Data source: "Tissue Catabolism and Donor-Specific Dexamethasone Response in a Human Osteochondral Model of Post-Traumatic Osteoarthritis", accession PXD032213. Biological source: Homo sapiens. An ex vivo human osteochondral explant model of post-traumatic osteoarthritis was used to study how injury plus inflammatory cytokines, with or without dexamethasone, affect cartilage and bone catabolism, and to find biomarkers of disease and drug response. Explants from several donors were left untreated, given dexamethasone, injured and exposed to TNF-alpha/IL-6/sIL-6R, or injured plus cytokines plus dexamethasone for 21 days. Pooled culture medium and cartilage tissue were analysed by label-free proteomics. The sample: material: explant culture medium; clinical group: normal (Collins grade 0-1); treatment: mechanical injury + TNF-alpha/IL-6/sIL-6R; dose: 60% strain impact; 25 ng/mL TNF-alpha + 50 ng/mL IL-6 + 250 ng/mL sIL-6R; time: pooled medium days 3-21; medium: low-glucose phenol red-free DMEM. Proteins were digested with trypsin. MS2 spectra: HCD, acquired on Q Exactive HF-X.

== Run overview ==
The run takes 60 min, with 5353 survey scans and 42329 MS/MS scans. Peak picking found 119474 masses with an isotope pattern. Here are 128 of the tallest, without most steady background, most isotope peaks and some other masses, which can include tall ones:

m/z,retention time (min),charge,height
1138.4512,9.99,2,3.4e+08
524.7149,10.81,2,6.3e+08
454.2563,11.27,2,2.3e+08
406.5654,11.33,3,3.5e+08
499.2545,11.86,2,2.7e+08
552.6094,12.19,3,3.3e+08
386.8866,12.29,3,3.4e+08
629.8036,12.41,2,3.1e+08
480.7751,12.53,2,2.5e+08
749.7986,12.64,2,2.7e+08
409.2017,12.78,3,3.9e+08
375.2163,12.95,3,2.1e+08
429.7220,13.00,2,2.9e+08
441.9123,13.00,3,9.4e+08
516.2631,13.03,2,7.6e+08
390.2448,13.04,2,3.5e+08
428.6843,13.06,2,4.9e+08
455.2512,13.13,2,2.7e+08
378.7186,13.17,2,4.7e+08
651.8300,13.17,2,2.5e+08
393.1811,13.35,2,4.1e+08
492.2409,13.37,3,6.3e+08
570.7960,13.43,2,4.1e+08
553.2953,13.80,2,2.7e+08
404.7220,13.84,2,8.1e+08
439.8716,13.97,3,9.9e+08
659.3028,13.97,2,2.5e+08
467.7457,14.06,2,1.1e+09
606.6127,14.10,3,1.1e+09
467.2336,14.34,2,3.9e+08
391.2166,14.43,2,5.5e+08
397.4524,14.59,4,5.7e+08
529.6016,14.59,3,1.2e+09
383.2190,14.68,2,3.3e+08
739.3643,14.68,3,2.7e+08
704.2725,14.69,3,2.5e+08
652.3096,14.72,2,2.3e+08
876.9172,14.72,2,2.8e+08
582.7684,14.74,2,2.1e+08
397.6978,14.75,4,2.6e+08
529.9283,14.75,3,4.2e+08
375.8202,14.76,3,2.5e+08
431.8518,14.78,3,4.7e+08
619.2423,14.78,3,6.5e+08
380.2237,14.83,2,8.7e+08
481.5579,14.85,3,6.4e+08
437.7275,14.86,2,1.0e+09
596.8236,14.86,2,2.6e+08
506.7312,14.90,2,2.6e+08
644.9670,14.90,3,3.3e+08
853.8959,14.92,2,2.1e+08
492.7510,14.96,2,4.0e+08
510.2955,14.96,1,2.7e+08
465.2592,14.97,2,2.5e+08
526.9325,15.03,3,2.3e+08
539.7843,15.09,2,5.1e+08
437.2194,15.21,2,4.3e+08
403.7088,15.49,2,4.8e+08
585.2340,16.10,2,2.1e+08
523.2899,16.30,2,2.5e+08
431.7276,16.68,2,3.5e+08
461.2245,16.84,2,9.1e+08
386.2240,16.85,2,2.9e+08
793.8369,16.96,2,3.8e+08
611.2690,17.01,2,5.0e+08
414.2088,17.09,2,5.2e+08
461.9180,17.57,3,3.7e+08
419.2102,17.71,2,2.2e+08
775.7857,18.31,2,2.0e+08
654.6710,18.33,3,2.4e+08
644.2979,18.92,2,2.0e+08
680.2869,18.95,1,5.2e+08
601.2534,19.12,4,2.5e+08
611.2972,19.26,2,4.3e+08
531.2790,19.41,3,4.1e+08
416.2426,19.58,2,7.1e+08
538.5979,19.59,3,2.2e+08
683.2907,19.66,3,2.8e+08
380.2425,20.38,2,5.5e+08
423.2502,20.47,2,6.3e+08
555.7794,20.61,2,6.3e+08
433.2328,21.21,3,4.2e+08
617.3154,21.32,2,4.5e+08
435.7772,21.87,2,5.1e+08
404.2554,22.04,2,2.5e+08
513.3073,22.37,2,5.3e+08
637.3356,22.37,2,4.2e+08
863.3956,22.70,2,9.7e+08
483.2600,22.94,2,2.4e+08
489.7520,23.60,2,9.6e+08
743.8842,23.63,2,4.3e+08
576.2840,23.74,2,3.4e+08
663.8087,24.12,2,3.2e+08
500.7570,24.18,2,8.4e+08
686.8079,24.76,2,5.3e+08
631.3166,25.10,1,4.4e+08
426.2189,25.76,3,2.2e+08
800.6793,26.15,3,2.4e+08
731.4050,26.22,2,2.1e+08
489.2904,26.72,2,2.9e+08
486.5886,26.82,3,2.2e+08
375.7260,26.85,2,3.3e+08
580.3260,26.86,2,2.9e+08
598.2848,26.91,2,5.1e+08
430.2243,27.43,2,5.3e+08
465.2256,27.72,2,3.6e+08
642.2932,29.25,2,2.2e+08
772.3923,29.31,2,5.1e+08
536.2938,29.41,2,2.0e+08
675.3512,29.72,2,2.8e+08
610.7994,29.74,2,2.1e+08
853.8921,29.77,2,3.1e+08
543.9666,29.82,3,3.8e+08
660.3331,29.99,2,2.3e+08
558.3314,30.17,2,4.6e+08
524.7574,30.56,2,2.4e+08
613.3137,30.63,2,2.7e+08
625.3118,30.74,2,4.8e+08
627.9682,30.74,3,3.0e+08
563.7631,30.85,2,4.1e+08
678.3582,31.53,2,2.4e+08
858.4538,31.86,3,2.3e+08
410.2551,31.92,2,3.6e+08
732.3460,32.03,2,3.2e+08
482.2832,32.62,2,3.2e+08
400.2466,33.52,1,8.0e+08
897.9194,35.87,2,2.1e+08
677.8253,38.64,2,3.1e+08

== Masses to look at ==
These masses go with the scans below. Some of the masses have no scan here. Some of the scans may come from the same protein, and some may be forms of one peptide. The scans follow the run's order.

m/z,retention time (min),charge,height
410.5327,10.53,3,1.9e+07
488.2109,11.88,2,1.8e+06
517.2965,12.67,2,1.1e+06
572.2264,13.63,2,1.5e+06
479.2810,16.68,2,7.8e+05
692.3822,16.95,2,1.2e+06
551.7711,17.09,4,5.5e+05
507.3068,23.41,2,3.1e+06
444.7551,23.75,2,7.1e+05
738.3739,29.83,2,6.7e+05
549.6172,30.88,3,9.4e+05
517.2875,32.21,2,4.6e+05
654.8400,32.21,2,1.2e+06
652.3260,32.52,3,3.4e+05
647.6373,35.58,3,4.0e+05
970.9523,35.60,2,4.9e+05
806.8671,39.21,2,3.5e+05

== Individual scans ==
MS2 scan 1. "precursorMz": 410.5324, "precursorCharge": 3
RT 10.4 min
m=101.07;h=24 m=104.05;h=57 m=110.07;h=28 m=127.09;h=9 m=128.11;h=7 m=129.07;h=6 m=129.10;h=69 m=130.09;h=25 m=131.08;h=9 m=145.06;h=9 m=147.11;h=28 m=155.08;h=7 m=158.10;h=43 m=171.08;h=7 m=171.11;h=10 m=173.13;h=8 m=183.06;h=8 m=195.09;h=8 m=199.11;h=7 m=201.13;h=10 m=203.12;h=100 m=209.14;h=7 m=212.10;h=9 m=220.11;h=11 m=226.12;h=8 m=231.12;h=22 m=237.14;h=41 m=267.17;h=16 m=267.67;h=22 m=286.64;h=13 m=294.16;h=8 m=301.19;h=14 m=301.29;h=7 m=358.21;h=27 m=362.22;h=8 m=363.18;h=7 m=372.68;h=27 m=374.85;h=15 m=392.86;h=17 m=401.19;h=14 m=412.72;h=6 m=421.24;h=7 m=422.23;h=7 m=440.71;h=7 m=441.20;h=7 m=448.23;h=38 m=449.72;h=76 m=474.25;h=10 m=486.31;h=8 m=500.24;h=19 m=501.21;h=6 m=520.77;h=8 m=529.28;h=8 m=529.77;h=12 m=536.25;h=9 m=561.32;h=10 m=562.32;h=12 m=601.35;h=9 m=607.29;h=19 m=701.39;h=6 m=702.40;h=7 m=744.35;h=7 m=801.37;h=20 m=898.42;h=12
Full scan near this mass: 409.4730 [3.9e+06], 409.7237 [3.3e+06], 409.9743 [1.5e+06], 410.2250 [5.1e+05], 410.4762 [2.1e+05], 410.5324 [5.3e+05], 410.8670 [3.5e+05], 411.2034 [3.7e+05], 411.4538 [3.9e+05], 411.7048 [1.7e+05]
Call: MVTPGHAC(cam)TQK
Probability: 99%
Protein: Fructose-bisphosphate aldolase A (ALDOA, P04075)
Ion assignments:
203.12 → a2
449.72 → y8²⁺
129.10 → y1-H2O
104.05 → Imm-M
110.07 → Imm-H
147.11 → y1
372.68 → y6²⁺
358.21 → y3-H2O
130.09 → y1-NH3
101.07 → Imm-Q
231.12 → b2
801.37 → y7
607.29 → y5
500.24 → y9²⁺
401.19 → y7²⁺
898.42 → y8
201.13 → int(VT)
171.11 → int(TP-CO)
536.25 → y4
127.09 → int(PG-CO)
195.09 → int(GH)
173.13 → int(VT-CO)
155.08 → int(PG)
744.35 → y6
441.20 → y8-NH3²⁺
440.71 → y8-H2O²⁺
199.11 → int(TP)
363.18 → int(PGHA)

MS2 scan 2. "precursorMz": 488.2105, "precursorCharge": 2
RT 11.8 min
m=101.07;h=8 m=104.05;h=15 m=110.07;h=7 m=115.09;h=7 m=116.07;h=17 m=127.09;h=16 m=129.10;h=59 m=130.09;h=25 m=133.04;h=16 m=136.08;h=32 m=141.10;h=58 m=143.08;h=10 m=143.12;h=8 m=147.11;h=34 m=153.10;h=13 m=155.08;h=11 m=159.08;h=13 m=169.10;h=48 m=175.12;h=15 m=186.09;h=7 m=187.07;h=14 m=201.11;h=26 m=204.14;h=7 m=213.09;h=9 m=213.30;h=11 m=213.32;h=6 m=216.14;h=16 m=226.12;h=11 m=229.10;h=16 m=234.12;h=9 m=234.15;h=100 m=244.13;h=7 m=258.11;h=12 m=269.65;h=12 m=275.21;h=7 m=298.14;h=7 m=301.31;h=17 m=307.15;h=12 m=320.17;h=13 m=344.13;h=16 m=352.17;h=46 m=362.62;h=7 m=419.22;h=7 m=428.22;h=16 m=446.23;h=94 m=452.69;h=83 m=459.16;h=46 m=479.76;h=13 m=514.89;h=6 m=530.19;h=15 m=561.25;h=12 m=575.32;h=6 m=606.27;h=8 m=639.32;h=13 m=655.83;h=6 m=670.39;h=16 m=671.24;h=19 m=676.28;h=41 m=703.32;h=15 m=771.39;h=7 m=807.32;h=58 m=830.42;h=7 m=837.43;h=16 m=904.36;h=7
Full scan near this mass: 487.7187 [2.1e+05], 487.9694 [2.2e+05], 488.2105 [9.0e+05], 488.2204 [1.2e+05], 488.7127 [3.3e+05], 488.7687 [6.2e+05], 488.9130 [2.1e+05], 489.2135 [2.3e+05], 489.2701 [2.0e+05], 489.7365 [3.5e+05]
Call: APMDDPDSK
Probability: 99%
Protein: Matrix-remodeling-associated protein 5 (MXRA5, Q9NR99)
Ion assignments:
234.15 → y2
446.23 → y4
452.69 → y8²⁺
129.10 → y1-H2O
807.32 → y7
141.10 → a2
169.10 → b2
459.16 → int(PMDD)
676.28 → y6
147.11 → y1
201.11 → int(PM-CO)
130.09 → y1-NH3
671.24 → int(PMDDPD)
344.13 → int(PMD)
229.10 → int(PM)
428.22 → y4-H2O
216.14 → y2-H2O
104.05 → Imm-M
530.19 → b5
561.25 → y5
213.09 → int(DP)
904.36 → y8

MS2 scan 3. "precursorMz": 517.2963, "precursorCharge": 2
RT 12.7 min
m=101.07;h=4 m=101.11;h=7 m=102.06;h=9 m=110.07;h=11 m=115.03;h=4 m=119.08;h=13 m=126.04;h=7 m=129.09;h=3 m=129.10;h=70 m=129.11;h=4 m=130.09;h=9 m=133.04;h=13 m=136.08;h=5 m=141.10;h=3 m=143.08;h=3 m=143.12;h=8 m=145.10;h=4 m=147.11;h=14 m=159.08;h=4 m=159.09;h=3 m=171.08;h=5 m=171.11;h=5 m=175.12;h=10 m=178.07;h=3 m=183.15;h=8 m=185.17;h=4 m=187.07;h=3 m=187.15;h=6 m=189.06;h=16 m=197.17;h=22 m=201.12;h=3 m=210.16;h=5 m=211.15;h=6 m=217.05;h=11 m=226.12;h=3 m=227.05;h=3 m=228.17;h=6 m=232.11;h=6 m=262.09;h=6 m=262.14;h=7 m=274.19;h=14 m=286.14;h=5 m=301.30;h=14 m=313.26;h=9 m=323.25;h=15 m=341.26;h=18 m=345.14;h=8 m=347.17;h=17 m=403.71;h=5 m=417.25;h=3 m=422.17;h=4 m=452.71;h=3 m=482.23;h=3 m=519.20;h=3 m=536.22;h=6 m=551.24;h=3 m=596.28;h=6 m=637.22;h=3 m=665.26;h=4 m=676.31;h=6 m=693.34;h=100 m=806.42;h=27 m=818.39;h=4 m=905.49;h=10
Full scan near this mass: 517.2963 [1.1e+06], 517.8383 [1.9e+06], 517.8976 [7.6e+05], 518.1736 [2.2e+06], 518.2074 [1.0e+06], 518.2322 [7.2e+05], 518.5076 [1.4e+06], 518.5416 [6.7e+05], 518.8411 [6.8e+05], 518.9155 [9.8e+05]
Call: KVIPGSYNR
Probability: 99%
Protein: Matrix-remodeling-associated protein 5 (MXRA5, Q9NR99)
Ion assignments:
693.34 → y6
806.42 → y7
341.26 → b3
347.17 → y6²⁺
323.25 → b3-H2O
905.49 → y8
175.12 → y1
313.26 → a3
101.11 → a1
676.31 → y6-NH3
211.15 → b2-NH3
228.17 → b2
596.28 → y5
136.08 → Imm-Y
210.16 → b2-H2O
403.71 → y7²⁺
422.17 → int(GSYN)
129.11 → Imm-R

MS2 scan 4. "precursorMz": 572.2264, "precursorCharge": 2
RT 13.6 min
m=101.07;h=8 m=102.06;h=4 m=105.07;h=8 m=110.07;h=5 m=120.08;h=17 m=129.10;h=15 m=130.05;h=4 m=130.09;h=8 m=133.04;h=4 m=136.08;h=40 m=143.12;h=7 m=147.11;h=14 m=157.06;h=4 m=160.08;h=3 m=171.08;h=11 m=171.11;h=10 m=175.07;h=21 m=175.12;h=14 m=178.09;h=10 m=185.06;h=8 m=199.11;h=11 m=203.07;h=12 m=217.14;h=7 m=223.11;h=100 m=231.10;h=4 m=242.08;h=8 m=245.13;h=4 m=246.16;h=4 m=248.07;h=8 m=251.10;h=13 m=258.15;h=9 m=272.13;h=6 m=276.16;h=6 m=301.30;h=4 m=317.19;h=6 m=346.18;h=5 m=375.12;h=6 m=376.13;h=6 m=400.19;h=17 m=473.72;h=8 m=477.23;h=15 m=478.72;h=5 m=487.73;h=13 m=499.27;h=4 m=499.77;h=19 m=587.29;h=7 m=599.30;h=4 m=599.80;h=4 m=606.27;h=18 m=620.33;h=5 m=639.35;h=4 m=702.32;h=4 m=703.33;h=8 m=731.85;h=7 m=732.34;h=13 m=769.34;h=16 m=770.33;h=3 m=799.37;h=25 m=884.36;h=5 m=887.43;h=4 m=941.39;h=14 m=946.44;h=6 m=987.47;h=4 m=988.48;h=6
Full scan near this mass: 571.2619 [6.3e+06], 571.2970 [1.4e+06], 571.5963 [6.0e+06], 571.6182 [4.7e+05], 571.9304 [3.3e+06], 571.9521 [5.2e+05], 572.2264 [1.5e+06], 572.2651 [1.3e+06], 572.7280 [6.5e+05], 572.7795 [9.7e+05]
Call: DSGDYEC(cam)AAR
Probability: 99%
Protein: Platelet-derived growth factor receptor alpha (PDGFRA, P16234)
Ion assignments:
136.08 → Imm-Y
175.07 → a2
606.27 → y5
769.34 → y6
477.23 → y4
175.12 → y1
941.39 → y8
203.07 → b2
185.06 → b2-H2O
242.08 → b3-H2O
375.12 → b4
317.19 → y3
884.36 → y7
133.04 → Imm-C(cam)
102.06 → Imm-E
246.16 → y2
Probable second peptide in the scan: TPFPDSSTHR/2 at m/z 572.78, with b2 199.11, b3 346.18, y5 587.29, y6 702.32, y7 799.37, y8 946.44

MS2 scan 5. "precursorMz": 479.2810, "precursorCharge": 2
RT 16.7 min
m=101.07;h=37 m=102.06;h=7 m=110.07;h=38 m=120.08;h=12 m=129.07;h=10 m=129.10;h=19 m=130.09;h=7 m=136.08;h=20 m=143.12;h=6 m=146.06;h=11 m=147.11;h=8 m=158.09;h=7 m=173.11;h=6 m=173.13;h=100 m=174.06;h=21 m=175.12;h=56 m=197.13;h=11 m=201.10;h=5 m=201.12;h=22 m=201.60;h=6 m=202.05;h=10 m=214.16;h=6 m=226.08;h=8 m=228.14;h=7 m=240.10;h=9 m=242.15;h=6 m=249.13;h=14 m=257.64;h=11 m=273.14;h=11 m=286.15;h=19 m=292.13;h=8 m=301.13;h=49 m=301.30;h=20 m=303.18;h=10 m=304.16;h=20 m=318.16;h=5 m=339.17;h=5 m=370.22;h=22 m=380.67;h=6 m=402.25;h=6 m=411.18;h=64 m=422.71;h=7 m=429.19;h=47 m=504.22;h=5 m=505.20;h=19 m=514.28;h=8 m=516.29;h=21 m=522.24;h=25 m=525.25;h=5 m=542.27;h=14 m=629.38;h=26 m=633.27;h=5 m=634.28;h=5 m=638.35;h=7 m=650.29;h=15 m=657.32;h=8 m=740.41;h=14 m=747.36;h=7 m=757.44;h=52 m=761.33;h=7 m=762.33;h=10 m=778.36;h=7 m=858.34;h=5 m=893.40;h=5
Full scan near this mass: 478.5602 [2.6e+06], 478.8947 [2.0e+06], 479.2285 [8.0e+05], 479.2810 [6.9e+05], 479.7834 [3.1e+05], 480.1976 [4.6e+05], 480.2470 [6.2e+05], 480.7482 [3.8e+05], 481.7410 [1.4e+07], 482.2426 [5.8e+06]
Call: TVQLNVQR
Probability: 99%
Protein: Matrix-remodeling-associated protein 5 (MXRA5, Q9NR99)
Ion assignments:
173.13 → a2
175.12 → y1
757.44 → y6
101.07 → Imm-Q
629.38 → y5
201.12 → b2
516.29 → y4
286.15 → y2-NH3
740.41 → y6-NH3
303.18 → y2
158.09 → y1-NH3
638.35 → b6-NH3
402.25 → y3

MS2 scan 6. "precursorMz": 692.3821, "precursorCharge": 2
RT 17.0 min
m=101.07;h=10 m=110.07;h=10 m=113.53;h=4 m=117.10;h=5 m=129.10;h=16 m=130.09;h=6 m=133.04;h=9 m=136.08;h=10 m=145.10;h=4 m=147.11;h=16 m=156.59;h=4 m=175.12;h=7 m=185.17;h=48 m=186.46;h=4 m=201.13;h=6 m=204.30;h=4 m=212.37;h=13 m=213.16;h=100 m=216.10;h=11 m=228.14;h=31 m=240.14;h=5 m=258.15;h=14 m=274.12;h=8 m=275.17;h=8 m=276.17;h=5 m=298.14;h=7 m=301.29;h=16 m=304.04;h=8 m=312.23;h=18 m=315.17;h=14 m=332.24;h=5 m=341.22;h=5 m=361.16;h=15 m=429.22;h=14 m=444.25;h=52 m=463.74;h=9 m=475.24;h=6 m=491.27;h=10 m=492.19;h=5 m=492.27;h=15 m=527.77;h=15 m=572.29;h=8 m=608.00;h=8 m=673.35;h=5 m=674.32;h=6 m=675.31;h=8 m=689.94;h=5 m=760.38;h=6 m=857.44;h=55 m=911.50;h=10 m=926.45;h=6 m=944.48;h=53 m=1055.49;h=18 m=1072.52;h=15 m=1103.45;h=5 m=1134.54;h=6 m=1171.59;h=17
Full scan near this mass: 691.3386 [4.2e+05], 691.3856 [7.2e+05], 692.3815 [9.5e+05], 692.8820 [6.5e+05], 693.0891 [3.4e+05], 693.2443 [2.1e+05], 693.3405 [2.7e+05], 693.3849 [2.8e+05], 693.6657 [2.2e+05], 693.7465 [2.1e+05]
Call: VLVQSPSTQPAEK
Probability: 99%
Protein: Matrix-remodeling-associated protein 5 (MXRA5, Q9NR99)
Ion assignments:
213.16 → b2
857.44 → y8
944.48 → y9
444.25 → y4
185.17 → a2
228.14 → int(VQ)
312.23 → b3
1055.49 → y10-NH3
1171.59 → y11
129.10 → y1-H2O
147.11 → y1
527.77 → y10-H2O²⁺
1072.52 → y10
315.17 → int(VQS)
258.15 → y2-H2O
429.22 → y8²⁺
216.10 → int(QS)
101.07 → Imm-Q
463.74 → y9-H2O²⁺
298.14 → int(PAE)
130.09 → y1-NH3
760.38 → y7
926.45 → y9-H2O
341.22 → int(LVQ)
673.35 → y6

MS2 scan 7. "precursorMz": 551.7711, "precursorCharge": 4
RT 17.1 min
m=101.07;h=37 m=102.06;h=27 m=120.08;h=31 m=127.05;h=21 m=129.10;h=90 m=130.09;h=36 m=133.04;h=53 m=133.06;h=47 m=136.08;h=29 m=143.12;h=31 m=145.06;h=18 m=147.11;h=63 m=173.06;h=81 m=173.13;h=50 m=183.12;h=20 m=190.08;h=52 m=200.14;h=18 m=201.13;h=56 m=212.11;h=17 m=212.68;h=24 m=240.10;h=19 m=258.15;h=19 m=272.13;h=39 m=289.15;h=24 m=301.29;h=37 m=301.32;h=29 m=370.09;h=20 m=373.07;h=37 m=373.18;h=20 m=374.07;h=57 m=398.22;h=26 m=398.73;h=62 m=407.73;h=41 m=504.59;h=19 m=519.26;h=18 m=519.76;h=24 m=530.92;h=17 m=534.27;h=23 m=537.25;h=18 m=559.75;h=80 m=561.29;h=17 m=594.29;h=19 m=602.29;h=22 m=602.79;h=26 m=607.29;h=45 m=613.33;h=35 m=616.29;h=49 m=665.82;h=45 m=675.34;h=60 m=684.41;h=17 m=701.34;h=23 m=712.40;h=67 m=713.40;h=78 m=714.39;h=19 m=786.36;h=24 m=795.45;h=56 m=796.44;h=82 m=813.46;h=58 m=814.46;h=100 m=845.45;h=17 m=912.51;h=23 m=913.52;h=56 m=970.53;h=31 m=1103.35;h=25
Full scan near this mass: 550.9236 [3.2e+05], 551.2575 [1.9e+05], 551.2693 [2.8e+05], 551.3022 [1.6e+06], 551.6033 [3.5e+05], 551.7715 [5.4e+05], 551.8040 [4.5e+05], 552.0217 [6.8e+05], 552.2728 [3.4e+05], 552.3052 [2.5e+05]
Call: AKEEDSGHYTIVAQNEDAVK
Probability: 90%
Protein: Platelet-derived growth factor receptor alpha (PDGFRA, P16234)
Ion assignments:
129.10 → y1-H2O
559.75 → b10²⁺
147.11 → y1
675.34 → y6
616.29 → b11²⁺
665.82 → b12²⁺
607.29 → b11-H2O²⁺
101.07 → Imm-Q
130.09 → y1-NH3
136.08 → Imm-Y
102.06 → Imm-E
786.36 → y7-NH3
701.34 → b13²⁺
183.12 → b2-NH3
200.14 → b2
561.29 → y5

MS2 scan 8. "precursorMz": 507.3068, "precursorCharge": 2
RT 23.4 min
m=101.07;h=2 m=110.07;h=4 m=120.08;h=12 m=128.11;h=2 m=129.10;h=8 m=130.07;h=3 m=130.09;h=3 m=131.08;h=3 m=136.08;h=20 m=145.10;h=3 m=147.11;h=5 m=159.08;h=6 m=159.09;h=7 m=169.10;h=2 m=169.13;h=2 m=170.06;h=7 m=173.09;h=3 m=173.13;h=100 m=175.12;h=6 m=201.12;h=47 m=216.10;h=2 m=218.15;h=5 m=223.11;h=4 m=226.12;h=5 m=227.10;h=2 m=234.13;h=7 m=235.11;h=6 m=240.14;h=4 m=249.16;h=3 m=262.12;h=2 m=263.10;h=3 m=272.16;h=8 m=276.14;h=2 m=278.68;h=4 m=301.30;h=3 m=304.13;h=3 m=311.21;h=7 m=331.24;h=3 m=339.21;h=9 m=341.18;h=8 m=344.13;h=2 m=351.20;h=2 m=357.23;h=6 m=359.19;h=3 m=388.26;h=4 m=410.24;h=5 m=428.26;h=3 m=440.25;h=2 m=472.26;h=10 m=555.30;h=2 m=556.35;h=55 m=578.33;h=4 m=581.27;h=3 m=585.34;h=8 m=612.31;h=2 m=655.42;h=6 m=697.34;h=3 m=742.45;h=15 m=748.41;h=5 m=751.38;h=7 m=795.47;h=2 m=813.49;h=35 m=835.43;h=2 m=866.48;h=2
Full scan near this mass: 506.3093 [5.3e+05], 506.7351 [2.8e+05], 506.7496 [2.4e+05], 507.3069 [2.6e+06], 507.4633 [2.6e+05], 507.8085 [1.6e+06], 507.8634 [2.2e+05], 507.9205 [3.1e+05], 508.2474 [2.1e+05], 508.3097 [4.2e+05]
Call: SLASVPAGIAK
Probability: 99%
Protein: Matrix-remodeling-associated protein 5 (MXRA5, Q9NR99)
Ion assignments:
173.13 → a2
556.35 → y6
201.12 → b2
813.49 → y9
742.45 → y8
339.21 → int(PAGI)
341.18 → b4-H2O
129.10 → y1-H2O
272.16 → b3
159.08 → int(AS)
655.42 → y7
226.12 → int(PAG)
147.11 → y1
218.15 → y2
278.68 → y6²⁺
388.26 → y4
131.08 → int(AS-CO)
130.09 → y1-NH3
331.24 → y3
359.19 → b4
169.10 → int(PA)
440.25 → b5-H2O

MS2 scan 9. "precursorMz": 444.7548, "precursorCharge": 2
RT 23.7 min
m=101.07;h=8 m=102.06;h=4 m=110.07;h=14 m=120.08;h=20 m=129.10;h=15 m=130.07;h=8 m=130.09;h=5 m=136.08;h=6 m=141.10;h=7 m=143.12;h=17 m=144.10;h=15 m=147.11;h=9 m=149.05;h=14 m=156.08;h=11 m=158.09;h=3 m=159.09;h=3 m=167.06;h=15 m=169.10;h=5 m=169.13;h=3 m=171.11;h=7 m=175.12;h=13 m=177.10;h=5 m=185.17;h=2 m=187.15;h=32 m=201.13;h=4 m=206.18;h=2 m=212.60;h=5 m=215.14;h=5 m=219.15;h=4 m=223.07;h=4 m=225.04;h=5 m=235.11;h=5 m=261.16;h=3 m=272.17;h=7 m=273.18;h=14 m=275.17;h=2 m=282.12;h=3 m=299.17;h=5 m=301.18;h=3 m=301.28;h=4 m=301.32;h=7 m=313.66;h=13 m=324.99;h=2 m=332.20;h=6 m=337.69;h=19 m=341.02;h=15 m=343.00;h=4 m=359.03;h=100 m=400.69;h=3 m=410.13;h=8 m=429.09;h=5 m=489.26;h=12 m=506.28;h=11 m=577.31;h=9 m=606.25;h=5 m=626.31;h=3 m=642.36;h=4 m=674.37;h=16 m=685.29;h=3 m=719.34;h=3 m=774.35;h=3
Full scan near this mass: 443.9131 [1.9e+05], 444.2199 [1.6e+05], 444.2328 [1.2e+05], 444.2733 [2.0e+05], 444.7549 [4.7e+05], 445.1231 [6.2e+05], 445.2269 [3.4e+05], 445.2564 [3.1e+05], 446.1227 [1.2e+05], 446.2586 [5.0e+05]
Call: TLPASMLR
Probability: 95%
Protein: Matrix-remodeling-associated protein 5 (MXRA5, Q9NR99)
Ion assignments:
187.15 → a2
337.69 → y6²⁺
674.37 → y6
175.12 → y1
506.28 → y4
577.31 → y5
215.14 → b2
158.09 → y1-NH3

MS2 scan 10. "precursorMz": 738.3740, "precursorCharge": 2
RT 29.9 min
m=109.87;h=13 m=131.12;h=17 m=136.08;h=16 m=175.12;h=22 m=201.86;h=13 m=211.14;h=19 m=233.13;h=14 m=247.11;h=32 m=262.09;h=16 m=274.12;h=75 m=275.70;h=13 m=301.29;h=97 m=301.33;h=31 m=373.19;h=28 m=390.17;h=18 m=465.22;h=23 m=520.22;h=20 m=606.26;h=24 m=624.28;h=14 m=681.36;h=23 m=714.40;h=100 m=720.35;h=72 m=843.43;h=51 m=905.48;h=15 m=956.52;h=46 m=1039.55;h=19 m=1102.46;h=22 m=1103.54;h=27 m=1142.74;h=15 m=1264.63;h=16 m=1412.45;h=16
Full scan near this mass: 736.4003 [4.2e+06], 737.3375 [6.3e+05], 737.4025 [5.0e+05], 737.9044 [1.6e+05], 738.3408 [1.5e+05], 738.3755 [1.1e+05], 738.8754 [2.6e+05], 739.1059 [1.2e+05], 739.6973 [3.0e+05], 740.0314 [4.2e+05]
Call: SWVM(ox)IEPSGAVQR
Probability: 99%
Protein: Matrix-remodeling-associated protein 5 (MXRA5, Q9NR99)
Ion assignments:
714.40 → y7
274.12 → b2
843.43 → y8
956.52 → y9
373.19 → b3
175.12 → y1
520.22 → b4
1039.55 → y10-CH4SO
390.17 → int(M(ox)IE)

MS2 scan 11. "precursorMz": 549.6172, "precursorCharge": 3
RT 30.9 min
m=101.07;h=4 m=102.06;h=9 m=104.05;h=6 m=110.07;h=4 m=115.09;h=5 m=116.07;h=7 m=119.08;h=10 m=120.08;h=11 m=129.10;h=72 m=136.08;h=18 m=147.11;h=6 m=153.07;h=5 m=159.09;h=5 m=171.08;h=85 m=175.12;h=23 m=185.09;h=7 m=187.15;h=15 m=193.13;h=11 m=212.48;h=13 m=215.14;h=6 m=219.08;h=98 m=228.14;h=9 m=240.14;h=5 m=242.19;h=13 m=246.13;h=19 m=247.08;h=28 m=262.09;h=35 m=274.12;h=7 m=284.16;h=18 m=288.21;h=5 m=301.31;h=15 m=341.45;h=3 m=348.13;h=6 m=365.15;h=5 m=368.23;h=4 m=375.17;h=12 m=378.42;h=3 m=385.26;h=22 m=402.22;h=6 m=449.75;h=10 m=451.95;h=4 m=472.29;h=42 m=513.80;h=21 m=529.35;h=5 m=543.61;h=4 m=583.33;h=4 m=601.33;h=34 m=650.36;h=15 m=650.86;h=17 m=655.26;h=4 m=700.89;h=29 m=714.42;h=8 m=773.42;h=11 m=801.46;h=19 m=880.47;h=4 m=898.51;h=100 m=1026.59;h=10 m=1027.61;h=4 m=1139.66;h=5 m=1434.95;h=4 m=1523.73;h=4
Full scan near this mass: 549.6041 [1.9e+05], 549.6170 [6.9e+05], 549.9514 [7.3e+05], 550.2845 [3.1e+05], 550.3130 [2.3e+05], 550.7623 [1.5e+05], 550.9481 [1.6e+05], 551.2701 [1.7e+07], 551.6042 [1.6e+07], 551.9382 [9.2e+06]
Call: DMTC(cam)LKPSIESPLR
Probability: 99%
Protein: Matrix-remodeling-associated protein 5 (MXRA5, Q9NR99)
Ion assignments:
898.51 → y8
219.08 → a2
472.29 → y4
262.09 → int(TC(cam))
601.33 → y5
700.89 → y12²⁺
247.08 → b2
175.12 → y1
385.26 → y3
513.80 → y9²⁺
801.46 → y7
246.13 → int(C(cam)L-CO)
650.86 → y11²⁺+i
650.36 → y11²⁺
242.19 → int(LK)
375.17 → b6²⁺
193.13 → y3²⁺
1026.59 → y9
449.75 → y8²⁺
228.14 → y4-NH3²⁺
102.06 → Imm-E
714.42 → y6
185.09 → int(PS)
274.12 → int(C(cam)L)
402.22 → int(C(cam)LK)
348.13 → b3
104.05 → Imm-M
288.21 → y2
543.61 → prec-H2O³⁺
368.23 → y3-NH3
583.33 → y5-H2O

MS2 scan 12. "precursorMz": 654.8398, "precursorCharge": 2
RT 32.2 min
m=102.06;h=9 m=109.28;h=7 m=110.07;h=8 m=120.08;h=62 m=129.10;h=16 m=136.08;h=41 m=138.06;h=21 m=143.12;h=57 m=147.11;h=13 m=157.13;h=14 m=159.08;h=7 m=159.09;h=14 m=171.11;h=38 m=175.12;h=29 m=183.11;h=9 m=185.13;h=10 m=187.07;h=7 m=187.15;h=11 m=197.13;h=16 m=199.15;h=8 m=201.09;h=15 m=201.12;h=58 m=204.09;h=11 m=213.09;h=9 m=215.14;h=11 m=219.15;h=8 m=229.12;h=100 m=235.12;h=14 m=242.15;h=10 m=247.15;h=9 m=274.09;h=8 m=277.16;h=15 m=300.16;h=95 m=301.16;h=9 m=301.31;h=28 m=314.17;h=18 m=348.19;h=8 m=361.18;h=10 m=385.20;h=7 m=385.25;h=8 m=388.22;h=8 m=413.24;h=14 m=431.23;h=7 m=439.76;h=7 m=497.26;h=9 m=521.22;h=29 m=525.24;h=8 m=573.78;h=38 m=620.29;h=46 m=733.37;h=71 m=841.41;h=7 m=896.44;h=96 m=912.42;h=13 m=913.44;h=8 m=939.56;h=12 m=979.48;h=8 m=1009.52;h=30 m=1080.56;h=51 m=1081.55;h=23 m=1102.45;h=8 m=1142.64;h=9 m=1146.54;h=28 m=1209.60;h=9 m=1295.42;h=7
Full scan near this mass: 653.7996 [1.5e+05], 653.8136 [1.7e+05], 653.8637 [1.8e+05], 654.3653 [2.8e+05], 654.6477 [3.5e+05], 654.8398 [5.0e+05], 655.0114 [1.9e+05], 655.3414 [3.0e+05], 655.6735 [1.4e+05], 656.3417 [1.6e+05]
Call: VEALYLVC(cam)GER
Probability: 99%
Protein: Insulin (INS, P01308) (or a close relative)
Ion assignments:
229.12 → b2
896.44 → y7
300.16 → b3
733.37 → y6
201.12 → a2
1080.56 → y9
620.29 → y5
136.08 → Imm-Y
1009.52 → y8
521.22 → y4
175.12 → y1
314.17 → int(EAL)
277.16 → int(LY)
201.09 → int(EA)
413.24 → b4
157.13 → int(AL-CO)
185.13 → int(AL)
361.18 → y3
102.06 → Imm-E
1209.60 → y10
348.19 → int(ALY)
159.08 → int(GE-CO)
187.07 → int(GE)

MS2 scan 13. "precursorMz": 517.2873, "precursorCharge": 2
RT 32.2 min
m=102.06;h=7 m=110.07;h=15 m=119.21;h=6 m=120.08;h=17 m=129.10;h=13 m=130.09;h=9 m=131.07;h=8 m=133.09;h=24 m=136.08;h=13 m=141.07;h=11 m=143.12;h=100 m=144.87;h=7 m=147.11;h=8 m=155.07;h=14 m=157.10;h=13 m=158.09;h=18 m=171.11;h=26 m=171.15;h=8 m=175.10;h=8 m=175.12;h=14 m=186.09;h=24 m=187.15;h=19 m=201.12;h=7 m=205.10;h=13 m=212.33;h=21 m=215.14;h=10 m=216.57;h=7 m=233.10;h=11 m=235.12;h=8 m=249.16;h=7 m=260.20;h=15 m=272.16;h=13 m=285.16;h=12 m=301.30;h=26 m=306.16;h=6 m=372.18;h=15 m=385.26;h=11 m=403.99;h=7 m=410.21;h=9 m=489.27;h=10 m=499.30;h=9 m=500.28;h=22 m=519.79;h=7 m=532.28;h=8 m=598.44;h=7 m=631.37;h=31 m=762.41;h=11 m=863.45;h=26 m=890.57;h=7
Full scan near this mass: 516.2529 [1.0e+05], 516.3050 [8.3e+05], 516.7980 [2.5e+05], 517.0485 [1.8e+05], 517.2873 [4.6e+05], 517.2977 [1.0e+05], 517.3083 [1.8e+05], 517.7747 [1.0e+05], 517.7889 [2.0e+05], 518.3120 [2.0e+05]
Call: GITMLEEIK
Probability: 99%
Protein: Platelet-derived growth factor receptor alpha (PDGFRA, P16234)
Ion assignments:
143.12 → a2
631.37 → y5
863.45 → y7
171.11 → b2
500.28 → y4-H2O
260.20 → y2
372.18 → int(LEE)
272.16 → b3
129.10 → y1-H2O
762.41 → y6
130.09 → y1-NH3
147.11 → y1
102.06 → Imm-E

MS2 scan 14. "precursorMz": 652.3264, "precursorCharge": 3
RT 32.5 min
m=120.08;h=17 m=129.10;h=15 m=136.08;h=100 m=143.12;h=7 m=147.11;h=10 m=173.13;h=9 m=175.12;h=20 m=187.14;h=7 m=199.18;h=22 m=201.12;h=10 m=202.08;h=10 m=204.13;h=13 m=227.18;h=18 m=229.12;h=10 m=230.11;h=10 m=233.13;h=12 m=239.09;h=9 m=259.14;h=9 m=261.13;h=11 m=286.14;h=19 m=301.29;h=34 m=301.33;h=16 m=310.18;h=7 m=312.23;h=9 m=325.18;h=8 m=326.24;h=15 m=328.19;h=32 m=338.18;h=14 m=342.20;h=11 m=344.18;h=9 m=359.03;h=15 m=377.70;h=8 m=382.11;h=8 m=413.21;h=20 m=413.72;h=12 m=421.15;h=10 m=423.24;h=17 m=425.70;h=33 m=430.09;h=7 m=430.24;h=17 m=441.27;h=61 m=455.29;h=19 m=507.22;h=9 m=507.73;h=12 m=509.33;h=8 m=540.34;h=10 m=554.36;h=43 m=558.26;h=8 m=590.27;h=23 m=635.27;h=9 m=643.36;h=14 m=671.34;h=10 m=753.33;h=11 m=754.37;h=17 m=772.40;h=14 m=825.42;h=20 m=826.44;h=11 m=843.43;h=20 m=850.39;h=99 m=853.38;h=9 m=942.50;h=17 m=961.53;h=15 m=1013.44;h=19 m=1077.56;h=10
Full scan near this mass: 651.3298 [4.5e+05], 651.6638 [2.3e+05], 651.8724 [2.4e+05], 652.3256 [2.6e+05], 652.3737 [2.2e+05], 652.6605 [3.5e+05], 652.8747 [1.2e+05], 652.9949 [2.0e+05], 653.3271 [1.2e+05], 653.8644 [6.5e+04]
Call: SHLYGITAVYPYC(cam)PTGR
Probability: 99%
Protein: Nidogen-2 (NID2, Q14112)
Ion assignments:
136.08 → Imm-Y
850.39 → y7
425.70 → y7²⁺
590.27 → y5
843.43 → b8
175.12 → y1
825.42 → b8-H2O
413.21 → y4-NH3
1013.44 → y8
942.50 → b9
430.24 → y4
754.37 → b7-H2O
772.40 → b7
338.18 → b3
753.33 → y6
421.15 → int(PYC(cam))
671.34 → b6
507.22 → y8²⁺
377.70 → b7-H2O²⁺
558.26 → b5

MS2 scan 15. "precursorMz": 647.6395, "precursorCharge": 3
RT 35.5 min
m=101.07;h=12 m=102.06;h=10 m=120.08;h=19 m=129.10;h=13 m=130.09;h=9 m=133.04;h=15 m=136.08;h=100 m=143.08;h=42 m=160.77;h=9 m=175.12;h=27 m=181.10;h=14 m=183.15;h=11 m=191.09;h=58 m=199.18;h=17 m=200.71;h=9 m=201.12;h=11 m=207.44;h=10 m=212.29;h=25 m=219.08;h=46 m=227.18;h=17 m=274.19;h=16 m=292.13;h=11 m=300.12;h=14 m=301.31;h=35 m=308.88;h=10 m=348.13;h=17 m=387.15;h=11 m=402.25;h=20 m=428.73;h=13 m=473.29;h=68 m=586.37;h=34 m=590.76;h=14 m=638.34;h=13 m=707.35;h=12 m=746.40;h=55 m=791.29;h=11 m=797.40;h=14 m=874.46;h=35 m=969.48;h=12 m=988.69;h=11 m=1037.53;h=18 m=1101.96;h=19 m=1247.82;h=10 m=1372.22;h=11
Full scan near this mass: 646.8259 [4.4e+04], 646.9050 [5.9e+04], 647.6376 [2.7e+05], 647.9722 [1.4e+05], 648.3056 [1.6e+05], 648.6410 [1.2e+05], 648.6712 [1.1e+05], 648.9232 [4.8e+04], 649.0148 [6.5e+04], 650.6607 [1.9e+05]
Call: SMEPSDSGLYQC(cam)IAQVR
Probability: 99%
Protein: Matrix-remodeling-associated protein 5 (MXRA5, Q9NR99)
Ion assignments:
136.08 → Imm-Y
473.29 → y4
191.09 → a2
746.40 → y6
219.08 → b2
874.46 → y7
586.37 → y5
175.12 → y1
402.25 → y3
1037.53 → y8
348.13 → b3
274.19 → y2
133.04 → Imm-C(cam)
797.40 → y14²⁺
300.12 → int(PSD)
101.07 → Imm-Q
387.15 → int(PSDS)
292.13 → int(YQ)
791.29 → b8
102.06 → Imm-E

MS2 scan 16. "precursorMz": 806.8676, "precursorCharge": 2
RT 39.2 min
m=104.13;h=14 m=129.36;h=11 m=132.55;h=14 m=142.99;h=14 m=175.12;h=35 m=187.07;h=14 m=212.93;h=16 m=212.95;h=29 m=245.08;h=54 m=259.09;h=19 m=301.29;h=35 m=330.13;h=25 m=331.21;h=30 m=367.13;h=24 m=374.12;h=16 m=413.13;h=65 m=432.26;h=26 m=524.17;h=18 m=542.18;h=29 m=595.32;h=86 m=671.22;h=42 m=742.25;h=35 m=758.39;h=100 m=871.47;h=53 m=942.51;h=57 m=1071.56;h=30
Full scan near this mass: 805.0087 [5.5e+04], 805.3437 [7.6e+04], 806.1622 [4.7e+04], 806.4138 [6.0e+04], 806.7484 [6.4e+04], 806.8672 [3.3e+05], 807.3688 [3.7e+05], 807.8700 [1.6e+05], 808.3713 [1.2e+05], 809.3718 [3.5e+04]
Call: (pyro)-QDADEEALYYTGVR
Probability: 99%
Protein: Matrix-remodeling-associated protein 5 (MXRA5, Q9NR99)
Ion assignments:
758.39 → y6
595.32 → y5
413.13 → b4
942.51 → y8
245.08 → int(DE)
871.47 → y7
671.22 → b6
175.12 → y1
742.25 → b7
331.21 → y3
1071.56 → y9
542.18 → b5
432.26 → y4
330.13 → int(EEA)
259.09 → int(EE)
524.17 → b5-H2O
374.12 → int(DEE)
187.07 → int(DA)

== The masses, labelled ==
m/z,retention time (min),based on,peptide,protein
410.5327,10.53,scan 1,MVTPGHAC(cam)TQK,ALDOA
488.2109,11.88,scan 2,APMDDPDSK,MXRA5
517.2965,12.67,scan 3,KVIPGSYNR,MXRA5
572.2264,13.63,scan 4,DSGDYEC(cam)AAR,PDGFRA
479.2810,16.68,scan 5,TVQLNVQR,MXRA5
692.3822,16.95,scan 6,VLVQSPSTQPAEK,MXRA5
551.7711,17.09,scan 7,AKEEDSGHYTIVAQNEDAVK,PDGFRA
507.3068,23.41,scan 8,SLASVPAGIAK,MXRA5
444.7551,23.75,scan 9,TLPASMLR,MXRA5
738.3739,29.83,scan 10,SWVM(ox)IEPSGAVQR,MXRA5
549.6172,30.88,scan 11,DMTC(cam)LKPSIESPLR,MXRA5
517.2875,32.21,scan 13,GITMLEEIK,PDGFRA
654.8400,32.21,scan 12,VEALYLVC(cam)GER,INS (or a close relative)
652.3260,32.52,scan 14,SHLYGITAVYPYC(cam)PTGR,NID2
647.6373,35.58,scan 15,SMEPSDSGLYQC(cam)IAQVR,MXRA5
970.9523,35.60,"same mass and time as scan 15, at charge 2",SMEPSDSGLYQC(cam)IAQVR,MXRA5
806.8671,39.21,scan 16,(pyro)-QDADEEALYYTGVR,MXRA5

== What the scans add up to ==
- Scans 2, 3, 5, 6, 8, 9, 10, 11, 15 and 16: 10 peptides of Matrix-remodeling-associated protein 5 (MXRA5, Q9NR99). These scans cover residues 45-55, 197-204, 272-285, 409-422, 475-487, 523-531, 544-560, 570-582, 1763-1771 and 2134-2141 of its 2828 residues.
- Scans 4, 7 and 13: 3 peptides of Platelet-derived growth factor receptor alpha (PDGFRA, P16234). These scans cover residues 257-265, 284-293 and 384-403 of its 1089 residues.